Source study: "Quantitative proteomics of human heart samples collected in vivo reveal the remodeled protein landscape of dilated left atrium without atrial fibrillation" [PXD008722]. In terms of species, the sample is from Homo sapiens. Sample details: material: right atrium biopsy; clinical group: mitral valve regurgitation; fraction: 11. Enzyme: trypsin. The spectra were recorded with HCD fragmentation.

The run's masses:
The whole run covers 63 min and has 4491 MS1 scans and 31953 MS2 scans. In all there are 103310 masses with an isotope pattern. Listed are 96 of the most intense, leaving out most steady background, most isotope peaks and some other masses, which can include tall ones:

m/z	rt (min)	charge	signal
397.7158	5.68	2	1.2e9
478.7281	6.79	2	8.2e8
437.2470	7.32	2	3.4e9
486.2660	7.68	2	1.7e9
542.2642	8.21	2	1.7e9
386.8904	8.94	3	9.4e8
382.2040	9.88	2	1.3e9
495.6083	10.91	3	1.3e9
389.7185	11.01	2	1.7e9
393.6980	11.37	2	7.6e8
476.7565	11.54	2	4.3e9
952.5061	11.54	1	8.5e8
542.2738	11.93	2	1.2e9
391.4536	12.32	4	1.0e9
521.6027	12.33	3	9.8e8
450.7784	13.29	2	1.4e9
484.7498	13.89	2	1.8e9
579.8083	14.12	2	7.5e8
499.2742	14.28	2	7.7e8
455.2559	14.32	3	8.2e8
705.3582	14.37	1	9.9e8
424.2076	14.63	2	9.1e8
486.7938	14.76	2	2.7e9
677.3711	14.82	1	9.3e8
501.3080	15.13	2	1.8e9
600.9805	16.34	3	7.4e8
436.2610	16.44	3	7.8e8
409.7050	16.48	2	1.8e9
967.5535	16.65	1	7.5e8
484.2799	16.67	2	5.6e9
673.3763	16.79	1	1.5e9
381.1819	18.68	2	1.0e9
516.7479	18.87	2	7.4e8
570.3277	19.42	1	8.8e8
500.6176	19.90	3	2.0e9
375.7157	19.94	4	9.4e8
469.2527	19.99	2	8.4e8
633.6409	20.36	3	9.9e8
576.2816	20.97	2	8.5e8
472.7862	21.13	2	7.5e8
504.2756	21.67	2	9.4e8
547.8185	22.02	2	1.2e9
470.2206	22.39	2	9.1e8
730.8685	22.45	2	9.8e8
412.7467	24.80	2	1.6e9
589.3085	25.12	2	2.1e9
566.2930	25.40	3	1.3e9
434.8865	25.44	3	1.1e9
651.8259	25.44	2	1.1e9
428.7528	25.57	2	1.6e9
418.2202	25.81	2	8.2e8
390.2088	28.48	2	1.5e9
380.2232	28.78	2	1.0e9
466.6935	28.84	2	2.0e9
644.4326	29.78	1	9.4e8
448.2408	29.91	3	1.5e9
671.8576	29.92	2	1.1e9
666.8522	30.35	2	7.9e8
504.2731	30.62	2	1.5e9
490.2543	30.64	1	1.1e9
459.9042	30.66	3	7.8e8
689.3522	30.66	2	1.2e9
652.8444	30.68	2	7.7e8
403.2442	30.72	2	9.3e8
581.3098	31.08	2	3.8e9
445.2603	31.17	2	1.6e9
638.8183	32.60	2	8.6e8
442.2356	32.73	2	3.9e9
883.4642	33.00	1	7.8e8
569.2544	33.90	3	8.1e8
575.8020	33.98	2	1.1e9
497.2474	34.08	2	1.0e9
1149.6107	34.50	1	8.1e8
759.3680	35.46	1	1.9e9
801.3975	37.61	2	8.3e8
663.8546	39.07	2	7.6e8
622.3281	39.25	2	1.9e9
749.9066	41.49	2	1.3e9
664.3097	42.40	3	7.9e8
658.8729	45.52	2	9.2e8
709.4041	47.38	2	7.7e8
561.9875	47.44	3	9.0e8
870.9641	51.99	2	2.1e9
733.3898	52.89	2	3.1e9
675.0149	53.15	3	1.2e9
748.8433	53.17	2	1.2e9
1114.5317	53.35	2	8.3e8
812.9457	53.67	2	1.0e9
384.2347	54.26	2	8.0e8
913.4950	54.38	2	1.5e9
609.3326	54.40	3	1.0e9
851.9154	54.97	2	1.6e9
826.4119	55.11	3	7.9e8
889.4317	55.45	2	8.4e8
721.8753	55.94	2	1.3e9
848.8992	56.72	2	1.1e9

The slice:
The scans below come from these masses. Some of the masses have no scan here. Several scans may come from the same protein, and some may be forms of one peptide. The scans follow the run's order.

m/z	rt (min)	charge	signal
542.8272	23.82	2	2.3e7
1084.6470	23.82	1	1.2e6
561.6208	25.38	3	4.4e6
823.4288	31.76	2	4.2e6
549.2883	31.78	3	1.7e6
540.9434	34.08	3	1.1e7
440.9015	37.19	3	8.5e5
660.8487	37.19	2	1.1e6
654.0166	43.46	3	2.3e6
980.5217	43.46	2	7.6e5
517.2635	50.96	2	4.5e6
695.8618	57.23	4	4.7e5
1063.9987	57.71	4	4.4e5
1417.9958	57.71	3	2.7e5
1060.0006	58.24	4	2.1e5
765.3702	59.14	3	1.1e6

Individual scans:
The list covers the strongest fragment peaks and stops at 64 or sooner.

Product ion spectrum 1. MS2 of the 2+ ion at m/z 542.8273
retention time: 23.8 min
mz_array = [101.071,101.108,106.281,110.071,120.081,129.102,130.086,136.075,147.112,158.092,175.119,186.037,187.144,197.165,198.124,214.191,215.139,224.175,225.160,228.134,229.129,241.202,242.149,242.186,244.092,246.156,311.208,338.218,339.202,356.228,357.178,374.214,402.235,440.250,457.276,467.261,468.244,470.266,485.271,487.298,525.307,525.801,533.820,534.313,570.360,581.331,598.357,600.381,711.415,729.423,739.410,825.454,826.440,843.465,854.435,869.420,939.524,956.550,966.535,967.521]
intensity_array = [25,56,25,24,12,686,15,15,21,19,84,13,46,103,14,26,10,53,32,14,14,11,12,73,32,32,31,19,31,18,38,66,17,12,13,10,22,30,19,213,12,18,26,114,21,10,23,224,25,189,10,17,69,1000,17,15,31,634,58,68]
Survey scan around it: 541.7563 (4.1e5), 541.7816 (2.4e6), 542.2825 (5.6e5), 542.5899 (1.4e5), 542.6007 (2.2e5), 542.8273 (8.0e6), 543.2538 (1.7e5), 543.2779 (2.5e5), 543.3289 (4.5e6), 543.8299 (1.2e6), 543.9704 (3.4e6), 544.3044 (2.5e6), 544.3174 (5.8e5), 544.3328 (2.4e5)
Sequences that fit:
1. KLNEILQAR, probability 0.99
Fragment ions: y7 at 843.465, y8 at 956.550, y5 at 600.381, y4 at 487.298, y6 at 729.423, precursor-NH3 2+ at 534.313, y1 at 175.119, b2 at 242.186, y7-NH3 at 826.440, y3 at 374.214, a1 at 101.108, b2-H2O at 224.175, internal LNE at 357.178, internal NE at 244.092, b2-NH3 at 225.160, y2 at 246.156, b3-NH3 at 339.202, y8-NH3 at 939.524, y4-NH3 at 470.266, precursor-H2O 2+ at 533.820, a2 at 214.191, Q immonium at 101.071, y6-H2O at 711.415, b5 at 598.357, b4-NH3 at 468.244, a5 at 570.360, y1-NH3 at 158.092, b3-H2O at 338.218, b4 at 485.271, b3 at 356.228, y7-H2O at 825.454, internal LN at 228.134, y2-NH3 at 229.129, a4 at 457.276, internal LQ at 242.149, b5-NH3 at 581.331, b4-H2O at 467.261

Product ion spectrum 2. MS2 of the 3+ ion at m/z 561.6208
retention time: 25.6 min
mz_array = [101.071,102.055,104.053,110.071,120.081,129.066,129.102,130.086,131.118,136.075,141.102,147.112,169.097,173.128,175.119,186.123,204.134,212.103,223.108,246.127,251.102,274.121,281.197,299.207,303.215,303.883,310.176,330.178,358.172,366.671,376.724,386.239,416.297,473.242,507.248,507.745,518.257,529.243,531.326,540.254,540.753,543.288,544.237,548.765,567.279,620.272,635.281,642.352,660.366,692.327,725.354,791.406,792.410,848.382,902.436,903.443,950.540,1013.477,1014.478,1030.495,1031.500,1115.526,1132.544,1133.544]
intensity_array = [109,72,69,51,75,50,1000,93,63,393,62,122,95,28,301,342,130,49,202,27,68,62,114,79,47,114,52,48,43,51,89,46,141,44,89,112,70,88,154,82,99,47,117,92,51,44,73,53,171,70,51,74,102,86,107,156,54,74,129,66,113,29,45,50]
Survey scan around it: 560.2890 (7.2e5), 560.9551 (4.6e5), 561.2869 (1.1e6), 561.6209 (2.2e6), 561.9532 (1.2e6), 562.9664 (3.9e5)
Sequences that fit:
1. VGERQ[Deamidated]PLLGPPESM[Oxidation]R, probability 0.35
2. VGERQPLLGPPESM[Oxidation]R isolated at M+1, probability 0.10
3. TPHAEDM[Oxidation]AELVIVGGK, probability 0.10
Fragment ions for the leading candidate: a2 at 129.102, y1 at 175.119, y8 at 902.436, y5 at 635.281, E immonium at 102.055, M immonium at 104.053, y6 2+ at 366.671, y7-CH4SO at 725.354

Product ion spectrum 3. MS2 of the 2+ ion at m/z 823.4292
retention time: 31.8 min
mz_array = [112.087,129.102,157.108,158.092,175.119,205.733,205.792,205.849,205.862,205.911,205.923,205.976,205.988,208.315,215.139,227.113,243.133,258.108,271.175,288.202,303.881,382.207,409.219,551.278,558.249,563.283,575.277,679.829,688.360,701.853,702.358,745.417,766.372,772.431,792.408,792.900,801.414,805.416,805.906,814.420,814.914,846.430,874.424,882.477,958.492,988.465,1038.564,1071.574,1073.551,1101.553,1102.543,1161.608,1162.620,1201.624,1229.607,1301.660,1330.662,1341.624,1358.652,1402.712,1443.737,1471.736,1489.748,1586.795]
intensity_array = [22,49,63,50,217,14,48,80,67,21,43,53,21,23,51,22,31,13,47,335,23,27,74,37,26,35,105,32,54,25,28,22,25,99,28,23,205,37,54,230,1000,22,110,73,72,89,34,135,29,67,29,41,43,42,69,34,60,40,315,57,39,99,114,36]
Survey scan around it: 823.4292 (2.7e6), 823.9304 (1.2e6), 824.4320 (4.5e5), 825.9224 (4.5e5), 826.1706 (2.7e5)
Sequences that fit:
1. RSTTELGENLQELR, probability 0.99
Fragment ions: precursor-NH3 2+ at 814.914, y2 at 288.202, b12 at 1358.652, precursor-H2O 2+ at 814.420, y1 at 175.119, y9 at 1071.574, y13 at 1489.748, b8 at 874.424, b5 at 575.277, b13 at 1471.736, y6 at 772.431, b9 at 988.465, y8 at 958.492, b11 at 1229.607, b10 at 1101.553, y1-H2O at 157.108, a12 at 1330.662, y12 at 1402.712, b6 at 688.360, internal EL-CO at 215.139, y1-NH3 at 158.092, y2-NH3 at 271.175, b12-NH3 at 1341.624, a13 at 1443.737, b10 2+ at 551.278, y11 at 1301.660, b12 2+ at 679.829, internal EL at 243.133, a10 at 1073.551, b5-NH3 at 558.249, R-NH3 immonium at 112.087, b2-NH3 at 227.113, a8 at 846.430, internal QE at 258.108

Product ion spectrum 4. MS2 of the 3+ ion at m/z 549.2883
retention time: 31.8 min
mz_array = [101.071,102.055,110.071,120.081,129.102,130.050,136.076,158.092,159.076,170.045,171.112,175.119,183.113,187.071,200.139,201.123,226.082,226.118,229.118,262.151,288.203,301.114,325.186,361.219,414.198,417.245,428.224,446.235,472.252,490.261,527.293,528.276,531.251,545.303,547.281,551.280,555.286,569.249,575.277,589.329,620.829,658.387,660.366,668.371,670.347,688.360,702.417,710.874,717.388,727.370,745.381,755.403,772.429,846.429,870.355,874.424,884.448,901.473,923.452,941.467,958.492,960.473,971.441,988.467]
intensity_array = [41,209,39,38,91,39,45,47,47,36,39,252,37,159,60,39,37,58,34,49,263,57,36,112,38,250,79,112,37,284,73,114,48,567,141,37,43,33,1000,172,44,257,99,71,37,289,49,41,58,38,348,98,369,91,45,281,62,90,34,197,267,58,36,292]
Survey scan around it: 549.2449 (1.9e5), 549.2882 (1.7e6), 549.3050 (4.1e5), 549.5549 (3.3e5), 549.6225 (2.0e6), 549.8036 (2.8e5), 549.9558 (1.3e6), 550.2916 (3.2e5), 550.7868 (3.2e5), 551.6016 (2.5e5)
The same neutral mass as scan 3, in a different charge state and at about the same time. Shared peaks include scan 3's b6, b8, b9, b10 2+, y1, y2, y6 and y8.
Sequences that fit:
1. RSTTELGENLQELR, probability 0.99
Fragment ions: b5 at 575.277, y4 at 545.303, y6 at 772.429, b7 at 745.381, b9 at 988.467, b6 at 688.360, b8 at 874.424, y8 at 958.492, y2 at 288.203, y5 at 658.387, y1 at 175.119, y3 at 417.245, E immonium at 102.055, y8-NH3 at 941.467, internal GE at 187.071, a5 at 547.281, y4-NH3 at 528.276, b4 at 446.235, a6 at 660.366, y6-NH3 at 755.403, a8 at 846.429, y7 at 901.473, b4-H2O at 428.224, y4-H2O at 527.293, y7-NH3 at 884.448, a7 at 717.388, a9 at 960.473, internal GEN at 301.114, internal GE-CO at 159.076, y1-NH3 at 158.092, Q immonium at 101.071, internal LG at 171.112, internal LGEN at 414.198, b7-H2O at 727.370, b10 2+ at 551.280, b6-H2O at 670.347, b9-NH3 at 971.441

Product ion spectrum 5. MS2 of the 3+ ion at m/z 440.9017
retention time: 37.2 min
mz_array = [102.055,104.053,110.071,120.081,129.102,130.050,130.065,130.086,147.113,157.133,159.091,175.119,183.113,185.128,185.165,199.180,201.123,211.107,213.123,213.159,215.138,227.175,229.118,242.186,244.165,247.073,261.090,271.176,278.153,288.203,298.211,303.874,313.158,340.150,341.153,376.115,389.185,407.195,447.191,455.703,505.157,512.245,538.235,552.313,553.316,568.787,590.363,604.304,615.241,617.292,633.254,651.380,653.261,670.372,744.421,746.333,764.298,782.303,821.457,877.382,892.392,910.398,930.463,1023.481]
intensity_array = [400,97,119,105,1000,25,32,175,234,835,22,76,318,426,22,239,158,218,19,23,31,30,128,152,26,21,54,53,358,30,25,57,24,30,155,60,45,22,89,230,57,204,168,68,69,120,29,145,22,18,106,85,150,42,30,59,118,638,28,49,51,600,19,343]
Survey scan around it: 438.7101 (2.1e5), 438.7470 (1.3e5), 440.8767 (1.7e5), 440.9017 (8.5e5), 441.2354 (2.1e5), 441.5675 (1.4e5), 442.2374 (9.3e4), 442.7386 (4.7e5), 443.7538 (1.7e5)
Sequences that fit:
1. LAILKEDMEMK, probability 0.99
Fragment ions: y1-H2O at 129.102, a2 at 157.133, y6 at 782.303, y7 at 910.398, b2 at 185.128, E immonium at 102.055, y2 at 278.153, y8 at 1023.481, internal IL-CO at 199.180, y1 at 147.113, y7 2+ at 455.703, y8 2+ at 512.245, y1-NH3 at 130.086, y4 at 538.235, internal LK at 242.186, y5 at 653.261, y10 2+ at 604.304, y9 2+ at 568.787, y6-H2O at 764.298, M immonium at 104.053, y7-NH3 2+ at 447.191, internal EDM at 376.115, internal EDME at 505.157, internal ME at 261.090, y7-H2O at 892.392, y3-H2O at 389.185, internal IL at 227.175, b3 at 298.211, y3 at 407.195, internal DM at 247.073

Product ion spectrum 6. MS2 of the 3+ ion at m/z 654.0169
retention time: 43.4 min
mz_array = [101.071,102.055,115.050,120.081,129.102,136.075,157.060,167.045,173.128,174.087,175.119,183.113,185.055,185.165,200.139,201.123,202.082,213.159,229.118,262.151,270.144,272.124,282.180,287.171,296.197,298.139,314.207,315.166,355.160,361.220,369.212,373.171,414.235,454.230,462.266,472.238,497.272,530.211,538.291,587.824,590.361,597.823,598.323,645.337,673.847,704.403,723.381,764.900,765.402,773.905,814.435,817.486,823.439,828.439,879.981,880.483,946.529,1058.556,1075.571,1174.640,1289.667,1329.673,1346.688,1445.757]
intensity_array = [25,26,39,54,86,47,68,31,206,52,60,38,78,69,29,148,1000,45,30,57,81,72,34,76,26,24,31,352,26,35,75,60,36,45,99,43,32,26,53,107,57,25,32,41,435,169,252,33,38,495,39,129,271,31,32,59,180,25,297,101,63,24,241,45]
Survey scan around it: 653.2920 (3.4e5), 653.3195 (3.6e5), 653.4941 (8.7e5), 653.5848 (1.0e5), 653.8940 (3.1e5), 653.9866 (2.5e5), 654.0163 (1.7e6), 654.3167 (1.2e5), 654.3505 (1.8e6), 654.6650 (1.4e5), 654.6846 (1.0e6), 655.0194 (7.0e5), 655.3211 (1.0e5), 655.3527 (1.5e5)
Sequences that fit:
1. SNIVTVGDVEEINKTVSR, probability 0.99
Fragment ions: b2 at 202.082, y14 2+ at 773.905, y12 2+ at 673.847, b3 at 315.166, y9 at 1075.571, y15 2+ at 823.439, y13 2+ at 723.381, y12 at 1346.688, internal VT-CO at 173.128, y8 at 946.529, y6 at 704.403, internal VT at 201.123, y7 at 817.486, y10 2+ at 587.824, y10 at 1174.640, y4 at 462.266, b2-NH3 at 185.055, a3 at 287.171, internal VGD at 272.124, internal IV-CO at 185.165, y11 at 1289.667, y1 at 175.119, internal TVGD at 373.171, y16 2+ iso1 at 880.483, y2 at 262.151, y5 at 590.361, y9 2+ at 538.291, a2 at 174.087, internal IV at 213.159, y13 at 1445.757, y11 2+ at 645.337, y15-H2O 2+ at 814.435, internal VT-H2O at 183.113, y14-H2O 2+ iso1 at 765.402, b4 at 414.235, y3 at 361.220, y14-H2O 2+ at 764.900, y16 2+ at 879.981, b5-H2O at 497.272, internal IVT at 314.207, internal VE at 229.118, internal IVT-H2O at 296.197, E immonium at 102.055, b3-NH3 at 298.139, y12-NH3 at 1329.673

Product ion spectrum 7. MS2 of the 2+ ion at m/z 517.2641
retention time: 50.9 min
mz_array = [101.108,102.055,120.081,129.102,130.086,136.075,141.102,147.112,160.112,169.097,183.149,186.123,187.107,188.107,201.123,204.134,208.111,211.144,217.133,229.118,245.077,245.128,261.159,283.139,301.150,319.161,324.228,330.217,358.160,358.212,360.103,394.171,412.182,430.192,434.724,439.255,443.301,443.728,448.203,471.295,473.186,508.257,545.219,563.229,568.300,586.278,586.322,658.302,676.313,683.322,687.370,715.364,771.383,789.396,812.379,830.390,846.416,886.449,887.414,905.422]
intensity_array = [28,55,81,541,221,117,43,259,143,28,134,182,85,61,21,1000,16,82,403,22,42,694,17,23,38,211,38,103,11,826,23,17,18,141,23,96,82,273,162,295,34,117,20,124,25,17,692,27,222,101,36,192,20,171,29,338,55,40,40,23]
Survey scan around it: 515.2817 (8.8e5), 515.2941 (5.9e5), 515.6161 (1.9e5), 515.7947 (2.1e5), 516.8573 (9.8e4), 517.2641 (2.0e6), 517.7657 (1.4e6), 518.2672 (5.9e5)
Sequences that fit:
1. EVFIPQ[Deamidated]DGK, probability 0.65
Fragment ions: y2 at 204.134, internal FIP at 358.212, b5 at 586.322, y1-H2O at 129.102, b7 at 830.390, y1 at 147.112, y1-NH3 at 130.086, y3 at 319.161, b6 at 715.364, y2-H2O at 186.123, y4 at 448.203, y4-H2O at 430.192, internal IP-CO at 183.149, precursor-H2O 2+ at 508.257, y2-NH3 at 187.107, internal IP at 211.144, F immonium at 120.081, a1 at 102.055, internal Q[Deamidated]D at 245.077, b8 at 887.414, y3-H2O at 301.150, a6 at 687.370, b7-H2O at 812.379, K immonium at 101.108, b2 at 229.118, a2 at 201.123, internal FI at 261.159

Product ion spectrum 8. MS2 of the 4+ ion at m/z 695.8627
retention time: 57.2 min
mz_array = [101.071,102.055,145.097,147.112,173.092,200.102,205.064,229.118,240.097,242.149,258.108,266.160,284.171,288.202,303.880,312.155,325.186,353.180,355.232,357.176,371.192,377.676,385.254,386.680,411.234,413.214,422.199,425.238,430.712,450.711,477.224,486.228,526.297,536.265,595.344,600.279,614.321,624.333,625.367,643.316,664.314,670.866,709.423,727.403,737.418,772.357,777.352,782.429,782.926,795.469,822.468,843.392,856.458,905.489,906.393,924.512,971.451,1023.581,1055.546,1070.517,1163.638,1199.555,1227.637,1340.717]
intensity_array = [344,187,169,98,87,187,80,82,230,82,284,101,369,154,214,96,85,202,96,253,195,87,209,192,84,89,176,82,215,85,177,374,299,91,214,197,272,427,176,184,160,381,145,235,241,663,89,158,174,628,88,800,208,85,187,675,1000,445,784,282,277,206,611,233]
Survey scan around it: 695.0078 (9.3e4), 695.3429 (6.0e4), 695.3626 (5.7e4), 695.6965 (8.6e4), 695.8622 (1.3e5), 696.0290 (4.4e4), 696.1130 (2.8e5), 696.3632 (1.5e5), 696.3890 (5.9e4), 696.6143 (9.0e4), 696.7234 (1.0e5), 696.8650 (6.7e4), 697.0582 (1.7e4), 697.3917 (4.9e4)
Sequences that fit:
1. ATGREQEAQVEQLLGM[Oxidation]VEGLVLEHK, probability 0.99
Fragment ions: b9 at 971.451, b8 at 843.392, y8 at 924.512, b7 at 772.357, y7 at 795.469, y11 at 1227.637, y9 at 1023.581, y12 2+ at 670.866, b9 2+ at 486.228, y2 at 284.171, Q immonium at 101.071, y4 at 526.297, internal EQ at 258.108, b10 at 1070.517, y11-CH4SO at 1163.638, y11 2+ at 614.321, internal QVE at 357.176, y13 2+ at 727.403, y12 at 1340.717, internal EQ-H2O at 240.097, b11 at 1199.555, internal EQL-H2O at 353.180, b11 2+ at 600.279, internal EQL at 371.192, b7 2+ at 386.680, E immonium at 102.055, internal AQ at 200.102, b6 at 643.316, b9-H2O 2+ at 477.224, y5 at 625.367, b8 2+ at 422.199, y14-NH3 2+ at 782.926, a2 at 145.097, b12 2+ at 664.314, y14-H2O 2+ at 782.429, y2-H2O at 266.160, y1 at 147.112, internal QLL at 355.232, y3 at 413.214, b7-H2O 2+ at 377.676, b2 at 173.092, y16 2+ at 905.489, internal VE at 229.118, internal QL at 242.149, internal GM[Oxidation] at 205.064

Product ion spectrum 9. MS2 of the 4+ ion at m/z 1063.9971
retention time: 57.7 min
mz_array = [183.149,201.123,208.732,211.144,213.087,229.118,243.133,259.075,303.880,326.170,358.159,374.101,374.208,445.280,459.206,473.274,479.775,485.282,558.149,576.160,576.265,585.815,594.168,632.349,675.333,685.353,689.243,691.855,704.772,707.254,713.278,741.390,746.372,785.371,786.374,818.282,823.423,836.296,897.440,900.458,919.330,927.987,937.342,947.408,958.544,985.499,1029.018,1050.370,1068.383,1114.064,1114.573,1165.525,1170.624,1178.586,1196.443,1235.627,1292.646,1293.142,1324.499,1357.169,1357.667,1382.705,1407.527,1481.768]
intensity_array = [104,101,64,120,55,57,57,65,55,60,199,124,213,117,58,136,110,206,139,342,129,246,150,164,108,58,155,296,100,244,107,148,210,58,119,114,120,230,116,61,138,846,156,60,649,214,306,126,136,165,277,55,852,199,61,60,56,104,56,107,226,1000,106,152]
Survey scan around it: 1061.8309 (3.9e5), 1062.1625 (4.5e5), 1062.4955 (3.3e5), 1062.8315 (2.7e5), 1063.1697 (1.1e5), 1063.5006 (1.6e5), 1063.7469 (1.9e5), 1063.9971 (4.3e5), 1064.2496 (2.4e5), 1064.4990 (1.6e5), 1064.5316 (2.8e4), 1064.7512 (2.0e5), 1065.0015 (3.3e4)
Sequences that fit:
1. EM[Oxidation]DSDIETMQQTIEDLEVASDPLYVPDPDPTKFPVNR isolated at M+2, probability 0.99
Fragment ions: y12 at 1382.705, y10 at 1170.624, y16 2+ at 927.987, y8 at 958.544, b5-H2O at 576.160, y18 2+ at 1029.018, y12 2+ at 691.855, y20 2+ iso1 at 1114.573, y10 2+ at 585.815, b6 at 707.254, b7 at 836.296, y24 2+ iso1 at 1357.667, y17 2+ at 985.499, internal PLY at 374.208, y4 at 485.282, internal DIE at 358.159, y21 2+ at 1178.586, y20 2+ at 1114.064, y5 at 632.349, b8 at 937.342, b6-H2O at 689.243, y13 at 1481.768, b5 at 594.168, y13 2+ at 741.390, b8-H2O at 919.330, b9 at 1068.383, internal PLYV at 473.274, b9-H2O at 1050.370, b3-H2O at 374.101, internal PL at 211.144, b7-H2O at 818.282, y8 2+ at 479.775, y24 2+ at 1357.169, b12-H2O at 1407.527, y23 2+ iso1 at 1293.142, internal PL-CO at 183.149, internal DI-CO at 201.123, b2-H2O at 259.075, b10 at 1196.443, internal DPL at 326.170, internal DIET at 459.206, internal PLYVPD at 685.353, internal IE at 243.133, internal DI at 229.118, y23 2+ at 1292.646, b11 at 1324.499, b2-CH4SO at 213.087

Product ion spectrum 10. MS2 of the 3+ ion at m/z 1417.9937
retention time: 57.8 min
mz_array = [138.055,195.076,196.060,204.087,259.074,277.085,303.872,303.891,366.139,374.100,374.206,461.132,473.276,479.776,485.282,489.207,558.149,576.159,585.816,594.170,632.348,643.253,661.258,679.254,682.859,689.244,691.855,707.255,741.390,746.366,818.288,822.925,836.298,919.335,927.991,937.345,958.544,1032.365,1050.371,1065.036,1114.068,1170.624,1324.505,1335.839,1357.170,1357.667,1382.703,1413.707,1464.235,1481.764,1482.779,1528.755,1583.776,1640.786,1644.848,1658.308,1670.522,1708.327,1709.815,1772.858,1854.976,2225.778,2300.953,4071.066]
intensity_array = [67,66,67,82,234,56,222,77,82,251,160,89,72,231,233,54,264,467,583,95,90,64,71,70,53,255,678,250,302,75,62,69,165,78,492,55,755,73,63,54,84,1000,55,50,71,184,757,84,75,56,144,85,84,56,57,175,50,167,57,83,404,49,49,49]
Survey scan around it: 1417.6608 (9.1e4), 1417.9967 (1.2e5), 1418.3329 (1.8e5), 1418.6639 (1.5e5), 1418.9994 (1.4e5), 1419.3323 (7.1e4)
Sequences that fit:
1. EM[Oxidation]DSDIETMQQTIEDLEVASDPLYVPDPDPTKFPVNR isolated at M+1, probability 0.90
Fragment ions: y10 at 1170.624, y12 at 1382.703, y8 at 958.544, y12 2+ at 691.855, y10 2+ at 585.816, y16 2+ at 927.991, b5-H2O at 576.159, y16 at 1854.976, y13 2+ at 741.390, b6-H2O at 689.244, b3-H2O at 374.100, b6 at 707.255, b2-H2O at 259.074, y4 at 485.282, y8 2+ at 479.776, y24 2+ iso1 at 1357.667, y30 2+ at 1708.327, b7 at 836.298, internal PLY at 374.206, y13 iso1 at 1482.779, b5 at 594.170, y5 at 632.348, b4-H2O at 461.132, y20 2+ at 1114.068, y28-NH3 2+ at 1583.776, y25 2+ at 1413.707, y31 2+ at 1772.858, b8-H2O at 919.335, y26 2+ at 1464.235, internal PLYV at 473.276, y24 2+ at 1357.170, y14 2+ at 822.925, b6-CH4SO at 643.253, b9-H2O at 1050.371, b7-H2O at 818.288, y14 at 1644.848, y13 at 1481.764, b2 at 277.085, b11 at 1324.505, b8 at 937.345

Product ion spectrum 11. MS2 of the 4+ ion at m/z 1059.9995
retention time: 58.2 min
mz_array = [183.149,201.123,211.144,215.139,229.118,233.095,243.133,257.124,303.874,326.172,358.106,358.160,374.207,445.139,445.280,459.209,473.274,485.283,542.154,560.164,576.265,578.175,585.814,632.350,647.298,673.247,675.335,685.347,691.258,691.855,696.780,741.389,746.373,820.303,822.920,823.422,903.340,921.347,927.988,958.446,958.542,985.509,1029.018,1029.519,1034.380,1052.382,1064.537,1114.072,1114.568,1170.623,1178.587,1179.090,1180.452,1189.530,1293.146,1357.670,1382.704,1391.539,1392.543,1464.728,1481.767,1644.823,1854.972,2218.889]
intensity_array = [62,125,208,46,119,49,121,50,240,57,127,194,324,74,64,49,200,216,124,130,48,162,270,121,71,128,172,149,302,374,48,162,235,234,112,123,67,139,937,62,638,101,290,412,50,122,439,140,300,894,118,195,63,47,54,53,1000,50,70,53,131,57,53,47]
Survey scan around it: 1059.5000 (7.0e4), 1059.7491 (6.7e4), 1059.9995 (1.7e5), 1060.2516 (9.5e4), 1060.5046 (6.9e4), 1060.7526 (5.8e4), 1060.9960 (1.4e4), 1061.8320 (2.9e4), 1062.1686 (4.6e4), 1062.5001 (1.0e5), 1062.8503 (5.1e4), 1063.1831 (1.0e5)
Sequences that fit:
1. EMDSDIETMQQTIEDLEVASDPLYVPDPDPTKFPVNR isolated at M+2, probability 0.99
Fragment ions: y12 at 1382.704, y16 2+ at 927.988, y10 at 1170.623, y8 at 958.542, y19 2+ at 1064.537, y18 2+ iso1 at 1029.519, y12 2+ at 691.855, internal PLY at 374.207, b6 at 691.258, y20 2+ iso1 at 1114.568, y18 2+ at 1029.018, y10 2+ at 585.814, b7 at 820.303, y4 at 485.283, internal PL at 211.144, internal PLYV at 473.274, y21 2+ iso1 at 1179.090, internal DIE at 358.160, b5 at 578.175, y13 2+ at 741.389, y20 2+ at 1114.072, b8 at 921.347, y13 at 1481.767, b5-H2O at 560.164, b6-H2O at 673.247, b3-H2O at 358.106, internal DI-CO at 201.123, y14 2+ iso1 at 823.422, b9 at 1052.382, internal IE at 243.133, y5 at 632.350, internal DI at 229.118, y21 2+ at 1178.587, y14 2+ at 822.920, y17 2+ at 985.509, b4-H2O at 445.139, b12-H2O iso1 at 1392.543, b8-H2O at 903.340, b10 at 1180.452, internal PL-CO at 183.149, internal DPL at 326.172, y14 at 1644.823, y16 at 1854.972, internal QQ at 257.124, b9-H2O at 1034.380, b12-H2O at 1391.539, internal DIET at 459.209, a2 at 233.095, internal TI at 215.139

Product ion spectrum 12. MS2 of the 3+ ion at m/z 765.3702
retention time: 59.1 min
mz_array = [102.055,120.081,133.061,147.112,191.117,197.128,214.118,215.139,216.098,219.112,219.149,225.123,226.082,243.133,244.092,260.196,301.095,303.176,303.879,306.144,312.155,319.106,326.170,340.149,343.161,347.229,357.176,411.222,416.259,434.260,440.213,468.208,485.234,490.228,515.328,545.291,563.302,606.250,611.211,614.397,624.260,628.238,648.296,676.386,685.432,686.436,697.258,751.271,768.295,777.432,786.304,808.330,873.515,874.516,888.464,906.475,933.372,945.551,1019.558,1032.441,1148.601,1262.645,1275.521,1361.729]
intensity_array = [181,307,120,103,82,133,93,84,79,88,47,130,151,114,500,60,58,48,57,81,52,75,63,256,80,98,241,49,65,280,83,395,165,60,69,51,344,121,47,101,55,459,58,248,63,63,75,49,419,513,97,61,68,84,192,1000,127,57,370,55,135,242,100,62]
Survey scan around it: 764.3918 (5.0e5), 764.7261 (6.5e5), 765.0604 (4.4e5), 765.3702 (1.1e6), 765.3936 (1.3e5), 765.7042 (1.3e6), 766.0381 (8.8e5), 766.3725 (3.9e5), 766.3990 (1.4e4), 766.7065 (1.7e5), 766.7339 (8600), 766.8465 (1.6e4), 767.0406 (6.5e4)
Sequences that fit:
1. [Gln->pyro-Glu]-QLDQC[Carbamidomethyl]SAFVNEIETIESSLK, probability 0.99
Fragment ions: y8 at 906.475, y7 at 777.432, internal DQ at 244.092, b5 at 628.238, b7-H2O at 768.295, b4 at 468.208, y9 at 1019.558, y5 at 563.302, F immonium at 120.081, y4 at 434.260, b3 at 340.149, y6 at 676.386, y11 at 1262.645, internal LDQ at 357.176, y8-H2O at 888.464, E immonium at 102.055, y10 at 1148.601, a2 at 197.128, b2 at 225.123, b8 at 933.372, internal EI at 243.133, y1 at 147.112, b11 at 1275.521, y3 at 347.229, b7 at 786.304, internal VN at 214.118, internal TI at 215.139, a4 at 440.213, internal SAF at 306.144, internal VNE at 343.161, internal DQ-CO at 216.098, b6-H2O at 697.258, internal C[Carbamidomethyl]SA at 319.106, internal FVNE at 490.228, y2 at 260.196, internal C[Carbamidomethyl]SA-H2O at 301.095, b9 at 1032.441, a3 at 312.155, y5-H2O at 545.291, b5-NH3 at 611.211
Another precursor seems to contribute: AFLEVNEEGSEAAASTAVVIAGR [z=3] - b2 at 219.112, y3 at 303.176, y4 at 416.259, y5 at 515.328, y6 at 614.397, y7 at 685.432, y9 at 873.515

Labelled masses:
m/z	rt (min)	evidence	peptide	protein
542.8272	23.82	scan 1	KLNEILQAR	EIF3CL (or a close relative)
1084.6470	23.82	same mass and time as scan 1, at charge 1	KLNEILQAR	EIF3CL (or a close relative)
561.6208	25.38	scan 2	VGERQ[Deamidated]PLLGPPESM[Oxidation]R (only a guess)	EIF3CL (or a close relative), if the peptide is right
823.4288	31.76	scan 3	RSTTELGENLQELR	UTRN
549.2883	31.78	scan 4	RSTTELGENLQELR	UTRN
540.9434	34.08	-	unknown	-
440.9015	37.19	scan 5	LAILKEDMEMK	UTRN
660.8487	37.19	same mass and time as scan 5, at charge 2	LAILKEDMEMK	UTRN
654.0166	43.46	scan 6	SNIVTVGDVEEINKTVSR	UTRN
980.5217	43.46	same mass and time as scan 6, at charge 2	SNIVTVGDVEEINKTVSR	UTRN
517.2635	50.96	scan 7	EVFIPQ[Deamidated]DGK (uncertain)	CARS1, if the peptide is right
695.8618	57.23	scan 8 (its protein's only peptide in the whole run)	ATGREQEAQVEQLLGM[Oxidation]VEGLVLEHK	GIMAP1 (rests on one peptide)
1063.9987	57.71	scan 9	EM[Oxidation]DSDIETMQQTIEDLEVASDPLYVPDPDPTKFPVNR isolated at M+2	APPL1
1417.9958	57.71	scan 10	EM[Oxidation]DSDIETMQQTIEDLEVASDPLYVPDPDPTKFPVNR isolated at M+1	APPL1
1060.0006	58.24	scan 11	EMDSDIETMQQTIEDLEVASDPLYVPDPDPTKFPVNR isolated at M+2	APPL1
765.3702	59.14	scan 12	[Gln->pyro-Glu]-QLDQC[Carbamidomethyl]SAFVNEIETIESSLK	UTRN

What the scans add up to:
- Scans 3, 4, 5, 6 and 12: 4 peptides of Utrophin (UTRN, P46939). These scans cover residues 573-583, 1055-1074, 2110-2123 and 2251-2268 of its 3433 residues.